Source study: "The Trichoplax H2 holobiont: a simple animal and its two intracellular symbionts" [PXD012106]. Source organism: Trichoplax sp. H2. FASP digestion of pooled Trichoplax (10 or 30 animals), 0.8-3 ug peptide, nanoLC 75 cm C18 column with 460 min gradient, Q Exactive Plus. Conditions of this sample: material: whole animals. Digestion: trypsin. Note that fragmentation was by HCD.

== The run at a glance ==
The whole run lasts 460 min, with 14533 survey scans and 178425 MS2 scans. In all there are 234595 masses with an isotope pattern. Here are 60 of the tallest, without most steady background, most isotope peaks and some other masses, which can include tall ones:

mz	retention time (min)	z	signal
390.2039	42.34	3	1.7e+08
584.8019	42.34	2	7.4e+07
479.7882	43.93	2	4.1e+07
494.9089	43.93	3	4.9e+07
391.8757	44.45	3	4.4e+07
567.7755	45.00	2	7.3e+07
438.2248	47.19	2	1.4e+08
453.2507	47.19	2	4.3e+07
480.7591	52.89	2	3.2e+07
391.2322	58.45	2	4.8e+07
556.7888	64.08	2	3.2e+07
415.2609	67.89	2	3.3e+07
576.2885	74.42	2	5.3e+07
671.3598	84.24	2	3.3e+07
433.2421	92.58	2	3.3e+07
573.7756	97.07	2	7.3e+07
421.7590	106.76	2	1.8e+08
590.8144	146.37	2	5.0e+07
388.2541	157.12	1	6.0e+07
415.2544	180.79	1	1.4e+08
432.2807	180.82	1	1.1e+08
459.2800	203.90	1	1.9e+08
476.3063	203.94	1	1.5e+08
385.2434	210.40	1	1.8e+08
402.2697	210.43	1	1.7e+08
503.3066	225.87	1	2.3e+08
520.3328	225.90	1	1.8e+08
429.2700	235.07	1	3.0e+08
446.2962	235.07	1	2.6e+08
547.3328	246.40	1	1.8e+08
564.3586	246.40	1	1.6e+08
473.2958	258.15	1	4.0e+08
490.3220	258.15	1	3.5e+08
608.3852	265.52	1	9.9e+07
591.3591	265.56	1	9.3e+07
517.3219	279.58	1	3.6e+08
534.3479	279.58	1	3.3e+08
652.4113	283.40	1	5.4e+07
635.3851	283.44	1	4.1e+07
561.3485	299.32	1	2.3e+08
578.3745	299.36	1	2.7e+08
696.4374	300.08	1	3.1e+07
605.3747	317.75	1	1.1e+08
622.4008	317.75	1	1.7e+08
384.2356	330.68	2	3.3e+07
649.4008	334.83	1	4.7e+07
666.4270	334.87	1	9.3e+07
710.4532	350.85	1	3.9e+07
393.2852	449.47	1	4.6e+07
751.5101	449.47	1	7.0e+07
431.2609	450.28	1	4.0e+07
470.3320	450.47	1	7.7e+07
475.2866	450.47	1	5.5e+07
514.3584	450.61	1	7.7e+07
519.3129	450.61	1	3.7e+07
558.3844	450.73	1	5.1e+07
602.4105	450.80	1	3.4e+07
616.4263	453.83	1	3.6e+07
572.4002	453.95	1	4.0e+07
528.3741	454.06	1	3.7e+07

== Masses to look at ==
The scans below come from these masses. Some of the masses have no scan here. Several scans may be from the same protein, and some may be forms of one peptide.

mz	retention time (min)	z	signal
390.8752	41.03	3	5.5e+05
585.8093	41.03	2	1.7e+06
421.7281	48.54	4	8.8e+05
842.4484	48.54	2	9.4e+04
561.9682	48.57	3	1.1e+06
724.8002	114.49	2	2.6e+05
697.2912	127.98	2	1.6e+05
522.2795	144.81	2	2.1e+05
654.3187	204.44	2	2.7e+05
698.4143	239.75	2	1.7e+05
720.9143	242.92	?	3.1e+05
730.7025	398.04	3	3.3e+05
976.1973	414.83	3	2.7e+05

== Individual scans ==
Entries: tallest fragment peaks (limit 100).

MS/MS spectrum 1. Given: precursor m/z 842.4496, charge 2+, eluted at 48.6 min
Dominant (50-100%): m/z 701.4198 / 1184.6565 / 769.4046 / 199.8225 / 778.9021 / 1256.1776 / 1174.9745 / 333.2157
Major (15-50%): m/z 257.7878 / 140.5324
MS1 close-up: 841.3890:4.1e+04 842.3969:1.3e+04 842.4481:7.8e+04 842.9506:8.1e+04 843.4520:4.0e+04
Likeliest peptide: KNEQPEKEPGTLSVK (90%)
Protein: Calpain catalytic domain-containing protein (TRIADDRAFT_36865, B3RIE5, Trichoplax adhaerens)
What each peak is:
333.22: y3 +SVK
701.42: y7
1184.66: y11
769.40: b14^2+

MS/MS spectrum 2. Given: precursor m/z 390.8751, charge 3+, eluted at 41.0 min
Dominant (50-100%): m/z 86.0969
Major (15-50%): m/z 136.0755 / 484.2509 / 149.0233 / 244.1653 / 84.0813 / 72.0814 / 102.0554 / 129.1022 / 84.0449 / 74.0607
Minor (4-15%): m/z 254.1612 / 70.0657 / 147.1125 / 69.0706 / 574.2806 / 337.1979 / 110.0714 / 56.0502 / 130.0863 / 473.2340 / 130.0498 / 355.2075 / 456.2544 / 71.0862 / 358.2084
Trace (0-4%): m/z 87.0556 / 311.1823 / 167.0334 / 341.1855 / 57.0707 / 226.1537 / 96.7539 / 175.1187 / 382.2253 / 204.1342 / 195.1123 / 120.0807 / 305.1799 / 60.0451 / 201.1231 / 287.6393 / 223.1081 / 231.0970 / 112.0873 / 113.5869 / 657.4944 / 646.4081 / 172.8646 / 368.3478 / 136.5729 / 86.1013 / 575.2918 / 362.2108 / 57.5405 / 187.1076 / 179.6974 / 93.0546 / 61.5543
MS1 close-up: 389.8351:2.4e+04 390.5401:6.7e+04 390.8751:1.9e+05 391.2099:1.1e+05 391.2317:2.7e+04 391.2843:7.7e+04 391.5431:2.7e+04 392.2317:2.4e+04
Likeliest peptide: RPTEITDNPK (99%)
Protein: Calpain catalytic domain-containing protein (TRIADDRAFT_36865, B3RIE5, Trichoplax adhaerens)
What each peak is:
147.11: y1 +K
74.06: y1^2+
244.17: y2 +P
358.21: y3 +N
473.23: y4 +D
574.28: y5 +T
254.16: b2 +RP
355.21: b3 +T
484.25: b4 +E
129.10: y1-18
130.09: y1-17
226.15: y2-18
341.19: y3-17
337.20: b3-18
456.25: a4
231.10: int(TE)
70.07: imm. P
84.04: imm. E-18
84.08: imm. K-17
86.10: imm. L/I
87.06: imm. N
102.06: imm. E
112.09: imm. R-17

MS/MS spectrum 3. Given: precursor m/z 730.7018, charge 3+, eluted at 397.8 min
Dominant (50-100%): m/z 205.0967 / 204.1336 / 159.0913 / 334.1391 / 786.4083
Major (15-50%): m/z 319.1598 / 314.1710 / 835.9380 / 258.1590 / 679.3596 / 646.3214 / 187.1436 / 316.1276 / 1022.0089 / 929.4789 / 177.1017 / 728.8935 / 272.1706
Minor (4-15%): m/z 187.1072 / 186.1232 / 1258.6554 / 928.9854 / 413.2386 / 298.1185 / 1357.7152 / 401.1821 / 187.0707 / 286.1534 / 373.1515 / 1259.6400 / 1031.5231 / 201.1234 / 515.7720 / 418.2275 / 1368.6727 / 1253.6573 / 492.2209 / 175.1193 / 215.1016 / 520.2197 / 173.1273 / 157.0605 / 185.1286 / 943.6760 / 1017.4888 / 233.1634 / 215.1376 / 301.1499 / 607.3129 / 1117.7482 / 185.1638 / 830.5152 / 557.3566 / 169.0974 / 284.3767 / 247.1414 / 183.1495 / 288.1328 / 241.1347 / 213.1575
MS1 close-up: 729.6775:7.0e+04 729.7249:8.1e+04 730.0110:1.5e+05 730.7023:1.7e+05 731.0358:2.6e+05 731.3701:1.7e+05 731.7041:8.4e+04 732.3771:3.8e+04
Likeliest peptide: FGEWVDVVIDDRLPMVDGK (99%)
Protein: Calpain catalytic domain-containing protein (TRIADDRAFT_36865, B3RIE5, Trichoplax adhaerens)
What each peak is:
204.13: y2 +GK
319.16: y3 +D
418.23: y4 +V
646.32: y6 +PM
515.77: y9^2+ +DRL
1258.66: y11 +ID
1357.72: y12 +V
679.36: y12^2+
728.89: y13^2+ +V
786.41: y14^2+ +D
835.94: y15^2+ +V
928.99: y16^2+ +W
1022.01: y18^2+ +GE
205.10: b2 +FG
334.14: b3 +E
520.22: b4 +W
186.12: y2-18
187.11: y2-17
301.15: y3-18
316.13: b3-18
177.10: a2
492.22: a4
185.16: int(VI-28)
187.07: int(GE)
213.16: int(VI)
215.10: int(VD)
258.16: int(WV-28)
286.15: int(WV)
314.17: int(VDV)
373.15: int(GEW)
401.18: int(WVD)
413.24: int(VDVV)
159.09: imm. W
929.48: y16^2+ M+1

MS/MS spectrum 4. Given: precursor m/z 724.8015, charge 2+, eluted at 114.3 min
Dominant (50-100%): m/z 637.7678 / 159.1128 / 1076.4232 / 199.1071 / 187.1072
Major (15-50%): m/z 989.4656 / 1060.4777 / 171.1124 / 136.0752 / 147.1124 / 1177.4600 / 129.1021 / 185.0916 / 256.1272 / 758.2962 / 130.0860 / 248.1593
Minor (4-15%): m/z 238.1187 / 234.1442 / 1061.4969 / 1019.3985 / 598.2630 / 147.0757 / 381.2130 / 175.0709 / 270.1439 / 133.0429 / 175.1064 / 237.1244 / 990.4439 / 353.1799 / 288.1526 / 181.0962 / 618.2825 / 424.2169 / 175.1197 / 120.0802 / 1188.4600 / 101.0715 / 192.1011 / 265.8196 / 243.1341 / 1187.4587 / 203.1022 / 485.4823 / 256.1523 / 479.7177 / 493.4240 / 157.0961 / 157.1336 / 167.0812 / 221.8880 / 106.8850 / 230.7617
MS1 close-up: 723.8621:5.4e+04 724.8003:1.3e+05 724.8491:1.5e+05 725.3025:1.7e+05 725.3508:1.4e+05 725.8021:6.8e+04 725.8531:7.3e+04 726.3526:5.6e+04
Likeliest peptide: SSPTGGGFC[+57.0215]GC[+57.0215]FSK (99%)
Protein: Calpain catalytic domain-containing protein (TRIADDRAFT_36865, B3RIE5, Trichoplax adhaerens)
What each peak is:
147.11: y1 +K
234.14: y2 +S
381.21: y3 +F
598.26: y5 +GC[+57.0215]
758.30: y6 +C[+57.0215]
1019.40: y9 +GGF
1076.42: y10 +G
1177.46: y11 +T
637.77: y12^2+ +P
175.07: b2 +SS
129.10: y1-18
130.09: y1-17
147.08: a2
238.12: int(PTG-18)
256.13: int(PTG)
120.08: imm. F
133.04: imm. C(cam)

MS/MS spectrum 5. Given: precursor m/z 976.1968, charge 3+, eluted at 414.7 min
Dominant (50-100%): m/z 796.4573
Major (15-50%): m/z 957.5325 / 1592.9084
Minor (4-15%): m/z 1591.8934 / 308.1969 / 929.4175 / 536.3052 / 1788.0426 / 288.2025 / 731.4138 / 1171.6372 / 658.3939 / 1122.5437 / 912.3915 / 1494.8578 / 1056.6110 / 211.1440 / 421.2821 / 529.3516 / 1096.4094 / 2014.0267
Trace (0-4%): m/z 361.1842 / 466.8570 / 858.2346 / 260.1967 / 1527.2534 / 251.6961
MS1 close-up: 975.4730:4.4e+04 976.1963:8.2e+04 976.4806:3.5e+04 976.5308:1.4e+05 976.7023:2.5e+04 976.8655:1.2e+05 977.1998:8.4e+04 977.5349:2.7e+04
Likeliest peptide: LLSADEEGNPLPVPPLIDVGELEQLRL (90%)
Protein: HotDog ACOT-type domain-containing protein (TRIADDRAFT_26354, B3RYU3, Trichoplax adhaerens)
What each peak is:
288.20: y2 +RL
529.35: y4 +QL
658.39: y5 +E
957.53: y8 +GEL
1056.61: y9 +V
1171.64: y10 +D
1494.86: y13 +PLI
1591.89: y14 +P
796.46: y14^2+
1788.04: y16 +PV
929.42: b9
912.39: b9-17
1122.54: b11-17
211.14: int(PL)
308.20: int(PLP)
421.28: int(PPLI)
1592.91: y14 M+1

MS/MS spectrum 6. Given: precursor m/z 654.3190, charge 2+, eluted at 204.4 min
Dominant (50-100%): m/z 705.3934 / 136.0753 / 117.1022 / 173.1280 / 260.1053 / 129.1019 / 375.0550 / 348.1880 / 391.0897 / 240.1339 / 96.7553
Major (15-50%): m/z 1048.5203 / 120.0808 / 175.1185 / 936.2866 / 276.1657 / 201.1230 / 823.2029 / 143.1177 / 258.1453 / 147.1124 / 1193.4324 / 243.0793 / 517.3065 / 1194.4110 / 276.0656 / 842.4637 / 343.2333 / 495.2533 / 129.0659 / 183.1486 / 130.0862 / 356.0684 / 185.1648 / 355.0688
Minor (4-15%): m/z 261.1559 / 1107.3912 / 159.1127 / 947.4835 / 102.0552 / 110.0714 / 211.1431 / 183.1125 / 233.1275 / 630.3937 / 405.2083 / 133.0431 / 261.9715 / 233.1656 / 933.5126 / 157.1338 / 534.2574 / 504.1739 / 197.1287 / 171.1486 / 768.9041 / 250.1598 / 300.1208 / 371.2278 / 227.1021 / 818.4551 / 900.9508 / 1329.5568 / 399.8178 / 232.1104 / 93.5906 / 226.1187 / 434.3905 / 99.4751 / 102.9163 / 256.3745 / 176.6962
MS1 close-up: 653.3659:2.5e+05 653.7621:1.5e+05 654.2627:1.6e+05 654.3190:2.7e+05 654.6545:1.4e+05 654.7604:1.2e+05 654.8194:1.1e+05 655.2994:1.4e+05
Likeliest peptide: VC[+57.0215]DDLPLFSNK (99%)
Protein: Calpain catalytic domain-containing protein (TRIADDRAFT_36865, B3RIE5, Trichoplax adhaerens)
What each peak is:
147.11: y1 +K
261.16: y2 +N
348.19: y3 +S
495.25: y4 +F
705.39: y6 +PL
933.51: y8 +DL
1048.52: y9 +D
260.11: b2 +VC[+57.0215]
129.10: y1-18
130.09: y1-17
232.11: a2
391.09: int(C[+57.0215]DD)
504.17: int(C[+57.0215]DDL)
120.08: imm. F
133.04: imm. C(cam)

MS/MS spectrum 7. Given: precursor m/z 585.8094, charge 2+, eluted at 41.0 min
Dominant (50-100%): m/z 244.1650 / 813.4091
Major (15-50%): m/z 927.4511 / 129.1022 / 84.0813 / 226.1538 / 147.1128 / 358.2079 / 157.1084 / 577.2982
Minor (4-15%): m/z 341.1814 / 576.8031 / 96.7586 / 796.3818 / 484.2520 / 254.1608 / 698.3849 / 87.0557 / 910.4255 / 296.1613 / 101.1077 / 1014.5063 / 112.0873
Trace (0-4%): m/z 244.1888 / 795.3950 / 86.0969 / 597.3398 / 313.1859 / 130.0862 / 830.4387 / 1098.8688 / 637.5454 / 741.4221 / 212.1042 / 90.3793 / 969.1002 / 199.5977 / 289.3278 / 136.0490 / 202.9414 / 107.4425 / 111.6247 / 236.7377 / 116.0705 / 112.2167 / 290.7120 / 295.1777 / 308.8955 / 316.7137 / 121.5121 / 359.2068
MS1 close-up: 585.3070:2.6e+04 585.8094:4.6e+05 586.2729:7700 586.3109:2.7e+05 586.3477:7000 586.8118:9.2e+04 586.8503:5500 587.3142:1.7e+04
Same neutral mass as scan 2, in a different charge state and at about the same time. Recurring here: that scan's b2, b4, y1, y2 and y3.
Likeliest peptide: RPTEITDNPK (99%)
Protein: Calpain catalytic domain-containing protein (TRIADDRAFT_36865, B3RIE5, Trichoplax adhaerens)
What each peak is:
147.11: y1 +K
244.17: y2 +P
358.21: y3 +N
1014.51: y9
254.16: b2 +RP
484.25: b4 +TE
597.34: b5 +I
698.38: b6 +T
813.41: b7 +D
927.45: b8 +N
129.10: y1-18
130.09: y1-17
226.15: y2-18
341.18: y3-17
795.40: b7-18
796.38: b7-17
910.43: b8-17
576.80: prec-18^2+
577.30: prec-17^2+
212.10: int(NP)
84.08: imm. K-17
86.10: imm. L/I
87.06: imm. N
101.11: imm. K
112.09: imm. R-17

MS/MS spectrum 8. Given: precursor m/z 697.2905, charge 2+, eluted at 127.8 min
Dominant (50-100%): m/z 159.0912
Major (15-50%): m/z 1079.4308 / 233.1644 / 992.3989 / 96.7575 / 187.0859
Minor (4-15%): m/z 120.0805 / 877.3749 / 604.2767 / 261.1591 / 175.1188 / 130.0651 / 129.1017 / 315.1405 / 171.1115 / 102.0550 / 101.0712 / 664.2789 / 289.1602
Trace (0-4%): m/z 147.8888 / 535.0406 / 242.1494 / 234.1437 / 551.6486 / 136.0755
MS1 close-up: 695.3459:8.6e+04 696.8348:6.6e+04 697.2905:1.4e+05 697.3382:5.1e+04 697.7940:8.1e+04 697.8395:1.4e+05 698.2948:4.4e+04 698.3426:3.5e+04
Likeliest peptide: GAWSDGSEEWNR (99%)
Protein: Calpain catalytic domain-containing protein (TRIADDRAFT_36865, B3RIE5, Trichoplax adhaerens)
What each peak is:
175.12: y1 +R
289.16: y2 +N
604.28: y4 +EW
877.37: y7 +GSE
992.40: y8 +D
1079.43: y9 +S
315.14: b3 +GAW
101.07: a2
102.06: imm. E
159.09: imm. W

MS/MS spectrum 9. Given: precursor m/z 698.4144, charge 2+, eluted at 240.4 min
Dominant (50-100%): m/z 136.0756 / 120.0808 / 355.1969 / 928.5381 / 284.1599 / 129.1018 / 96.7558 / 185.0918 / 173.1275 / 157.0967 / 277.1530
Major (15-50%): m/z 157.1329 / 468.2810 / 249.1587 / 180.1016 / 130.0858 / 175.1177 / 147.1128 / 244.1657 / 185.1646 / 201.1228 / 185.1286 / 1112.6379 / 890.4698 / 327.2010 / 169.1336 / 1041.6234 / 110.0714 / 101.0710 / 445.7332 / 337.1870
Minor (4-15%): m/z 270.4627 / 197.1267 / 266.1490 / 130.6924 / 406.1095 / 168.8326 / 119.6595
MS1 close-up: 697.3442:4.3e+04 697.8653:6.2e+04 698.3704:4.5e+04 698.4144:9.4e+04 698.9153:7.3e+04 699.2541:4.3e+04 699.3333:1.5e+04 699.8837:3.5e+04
Likeliest peptide: SPVAIVQIDAIAAK (90%)
Protein: Calpain catalytic domain-containing protein (TRIADDRAFT_36865, B3RIE5, Trichoplax adhaerens)
What each peak is:
147.11: y1 +K
928.54: y9
1041.62: y10 +I
185.09: b2 +SP
284.16: b3 +V
355.20: b4 +A
468.28: b5 +I
129.10: y1-18
130.09: y1-17
201.12: y2-17
266.15: b3-18
337.19: b4-18
157.10: a2
327.20: a4
101.07: imm. Q

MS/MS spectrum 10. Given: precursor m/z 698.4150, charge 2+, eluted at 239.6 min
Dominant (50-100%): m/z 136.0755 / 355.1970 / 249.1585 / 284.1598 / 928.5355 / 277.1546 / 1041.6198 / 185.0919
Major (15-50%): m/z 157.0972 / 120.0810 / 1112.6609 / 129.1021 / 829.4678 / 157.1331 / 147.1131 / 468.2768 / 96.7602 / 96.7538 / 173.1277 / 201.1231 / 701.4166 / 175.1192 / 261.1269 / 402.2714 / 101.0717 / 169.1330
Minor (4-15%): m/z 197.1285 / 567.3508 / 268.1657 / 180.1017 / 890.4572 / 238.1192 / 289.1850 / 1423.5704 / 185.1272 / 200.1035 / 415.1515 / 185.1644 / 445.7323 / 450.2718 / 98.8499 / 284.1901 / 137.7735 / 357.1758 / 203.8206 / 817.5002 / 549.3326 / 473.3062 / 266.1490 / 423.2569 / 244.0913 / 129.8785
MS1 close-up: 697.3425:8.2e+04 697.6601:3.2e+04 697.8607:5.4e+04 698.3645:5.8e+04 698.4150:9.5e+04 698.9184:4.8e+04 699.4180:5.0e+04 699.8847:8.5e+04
Same precursor as scan 9. The peaks in common include that scan's b2, b3, b4, b5, y1, y9 and y10.
Likeliest peptide: SPVAIVQIDAIAAK (99%)
Protein: Calpain catalytic domain-containing protein (TRIADDRAFT_36865, B3RIE5, Trichoplax adhaerens)
What each peak is:
147.11: y1 +K
289.19: y3 +AA
402.27: y4 +I
473.31: y5 +A
701.42: y7 +ID
829.47: y8 +Q
928.54: y9 +V
1041.62: y10 +I
1112.66: y11 +A
185.09: b2 +SP
284.16: b3 +V
355.20: b4 +A
468.28: b5 +I
567.35: b6 +V
129.10: y1-18
201.12: y2-17
266.15: b3-18
450.27: b5-18
549.33: b6-18
157.10: a2
157.13: int(AI-28)
169.13: int(PV-28)
185.13: int(AI)
197.13: int(PV)
268.17: int(PVA)
357.18: int(QID)
101.07: imm. Q

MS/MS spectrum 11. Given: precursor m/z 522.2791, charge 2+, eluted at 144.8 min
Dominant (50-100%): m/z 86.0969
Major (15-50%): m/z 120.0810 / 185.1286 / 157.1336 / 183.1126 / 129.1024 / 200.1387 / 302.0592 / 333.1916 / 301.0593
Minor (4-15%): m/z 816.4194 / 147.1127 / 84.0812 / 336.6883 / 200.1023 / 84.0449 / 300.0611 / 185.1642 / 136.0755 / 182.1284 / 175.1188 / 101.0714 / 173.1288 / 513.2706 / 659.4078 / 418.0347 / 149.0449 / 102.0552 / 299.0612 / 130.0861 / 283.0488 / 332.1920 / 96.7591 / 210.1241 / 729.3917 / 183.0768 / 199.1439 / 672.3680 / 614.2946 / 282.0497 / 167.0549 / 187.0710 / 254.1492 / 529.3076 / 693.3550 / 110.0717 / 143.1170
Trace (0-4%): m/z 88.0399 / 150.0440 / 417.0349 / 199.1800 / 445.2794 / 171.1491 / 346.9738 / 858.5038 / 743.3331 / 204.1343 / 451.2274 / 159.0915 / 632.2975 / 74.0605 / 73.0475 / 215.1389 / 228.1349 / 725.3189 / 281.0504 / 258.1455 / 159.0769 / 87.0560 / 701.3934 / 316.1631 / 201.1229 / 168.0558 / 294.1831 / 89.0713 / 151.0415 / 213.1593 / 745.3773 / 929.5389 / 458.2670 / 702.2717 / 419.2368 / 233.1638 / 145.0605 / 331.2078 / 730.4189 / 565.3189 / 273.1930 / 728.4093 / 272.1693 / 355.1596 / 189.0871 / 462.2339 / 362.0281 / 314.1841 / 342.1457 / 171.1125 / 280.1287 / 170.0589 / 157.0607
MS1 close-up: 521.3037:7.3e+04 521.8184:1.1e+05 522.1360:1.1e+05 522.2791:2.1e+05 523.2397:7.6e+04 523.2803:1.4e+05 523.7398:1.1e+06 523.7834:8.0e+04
Likeliest peptide: QVSGPLEWK (99%)
Protein: Calpain catalytic domain-containing protein (TRIADDRAFT_36865, B3RIE5, Trichoplax adhaerens)
What each peak is:
147.11: y1 +K
333.19: y2 +W
462.23: y3 +E
672.37: y5 +PL
336.69: y5^2+
729.39: y6 +G
816.42: y7 +S
228.13: b2 +QV
129.10: y1-18
130.09: y1-17
316.16: y2-17
210.12: b2-18
355.16: b4-17
451.23: b5-18
693.36: b7-18
101.07: a1
200.14: a2
513.27: prec-18^2+
84.04: imm. E-18
84.08: imm. K-17
86.10: imm. L/I
102.06: imm. E
159.09: imm. W
Probably co-isolated: LAAQTLLGAGK, 2+, precursor 521.82. Ions: b2 185.13, y2 204.13, y4 332.19, y5 445.28, y7 659.41, y9 858.50, y10 929.54

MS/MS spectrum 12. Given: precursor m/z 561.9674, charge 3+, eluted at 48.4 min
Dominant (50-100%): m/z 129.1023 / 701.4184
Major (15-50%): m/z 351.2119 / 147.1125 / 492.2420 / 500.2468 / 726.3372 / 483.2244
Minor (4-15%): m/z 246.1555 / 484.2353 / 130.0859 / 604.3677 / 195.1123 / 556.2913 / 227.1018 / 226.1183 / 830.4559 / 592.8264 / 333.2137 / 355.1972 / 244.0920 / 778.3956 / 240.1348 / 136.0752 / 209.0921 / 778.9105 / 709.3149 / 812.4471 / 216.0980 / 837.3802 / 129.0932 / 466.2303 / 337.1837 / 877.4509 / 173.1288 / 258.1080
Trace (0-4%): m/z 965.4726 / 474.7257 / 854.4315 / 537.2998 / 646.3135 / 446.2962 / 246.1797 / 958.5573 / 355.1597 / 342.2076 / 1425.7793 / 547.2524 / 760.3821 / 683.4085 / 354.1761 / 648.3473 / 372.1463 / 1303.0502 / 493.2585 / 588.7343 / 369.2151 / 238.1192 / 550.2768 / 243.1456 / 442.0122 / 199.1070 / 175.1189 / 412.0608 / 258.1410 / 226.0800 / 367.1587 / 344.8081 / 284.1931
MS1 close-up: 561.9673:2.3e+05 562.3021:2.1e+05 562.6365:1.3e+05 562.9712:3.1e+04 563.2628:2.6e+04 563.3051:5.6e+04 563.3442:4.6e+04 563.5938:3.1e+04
Likeliest peptide: KNEQPEKEPGTLSVK (99%)
Protein: Calpain catalytic domain-containing protein (TRIADDRAFT_36865, B3RIE5, Trichoplax adhaerens)
What each peak is:
147.11: y1 +K
246.18: y2 +V
333.21: y3 +S
446.30: y4 +L
604.37: y6 +GT
701.42: y7 +P
351.21: y7^2+
830.46: y8 +E
958.56: y9 +K
592.83: y11^2+ +PE
778.40: y14^2+ +NEQ
243.15: b2 +KN
500.25: b4 +EQ
726.34: b6 +PE
854.43: b7 +K
492.24: b8^2+ +E
129.10: y1-18
130.09: y1-17
683.41: y7-18
342.21: y7-18^2+
812.45: y8-18
648.35: y12-17^2+
226.12: b2-17
354.18: b3-18
355.16: b3-17
483.22: b4-17
709.31: b6-17
965.47: b8-18
760.38: b14-18^2+
556.29: prec-17^3+
199.11: int(PE-28)
209.09: int(PE-18)
216.10: int(NE-28)
226.08: int(NE-18)
227.10: int(PE)
244.09: int(NE)
258.11: int(EQ)
337.18: int(PEK-18)
355.20: int(PEK)
369.22: int(PGTL)
484.24: int(PEKE)

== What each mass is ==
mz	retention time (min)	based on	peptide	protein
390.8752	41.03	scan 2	RPTEITDNPK	Calpain catalytic domain-containing protein (B3RIE5)
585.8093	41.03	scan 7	RPTEITDNPK	Calpain catalytic domain-containing protein (B3RIE5)
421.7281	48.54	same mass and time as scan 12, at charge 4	KNEQPEKEPGTLSVK	Calpain catalytic domain-containing protein (B3RIE5)
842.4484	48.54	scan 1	KNEQPEKEPGTLSVK	Calpain catalytic domain-containing protein (B3RIE5)
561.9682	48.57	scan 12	KNEQPEKEPGTLSVK	Calpain catalytic domain-containing protein (B3RIE5)
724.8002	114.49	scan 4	SSPTGGGFC[+57.0215]GC[+57.0215]FSK	Calpain catalytic domain-containing protein (B3RIE5)
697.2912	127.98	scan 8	GAWSDGSEEWNR	Calpain catalytic domain-containing protein (B3RIE5)
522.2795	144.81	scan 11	QVSGPLEWK	Calpain catalytic domain-containing protein (B3RIE5)
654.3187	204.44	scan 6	VC[+57.0215]DDLPLFSNK	Calpain catalytic domain-containing protein (B3RIE5)
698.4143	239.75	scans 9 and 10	SPVAIVQIDAIAAK	Calpain catalytic domain-containing protein (B3RIE5)
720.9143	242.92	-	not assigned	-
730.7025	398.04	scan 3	FGEWVDVVIDDRLPMVDGK	Calpain catalytic domain-containing protein (B3RIE5)
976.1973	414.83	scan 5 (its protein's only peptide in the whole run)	LLSADEEGNPLPVPPLIDVGELEQLRL	HotDog ACOT-type domain-containing protein (B3RYU3) (rests on one peptide)

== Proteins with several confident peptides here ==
- Scans 1, 2, 3, 4, 6, 7, 8, 9, 10, 11 and 12: 8 peptides of Calpain catalytic domain-containing protein (TRIADDRAFT_36865, B3RIE5, Trichoplax adhaerens). These scans cover residues 47-65, 130-148, 294-305, 499-526, 609-619 and 623-637 of its 647 residues.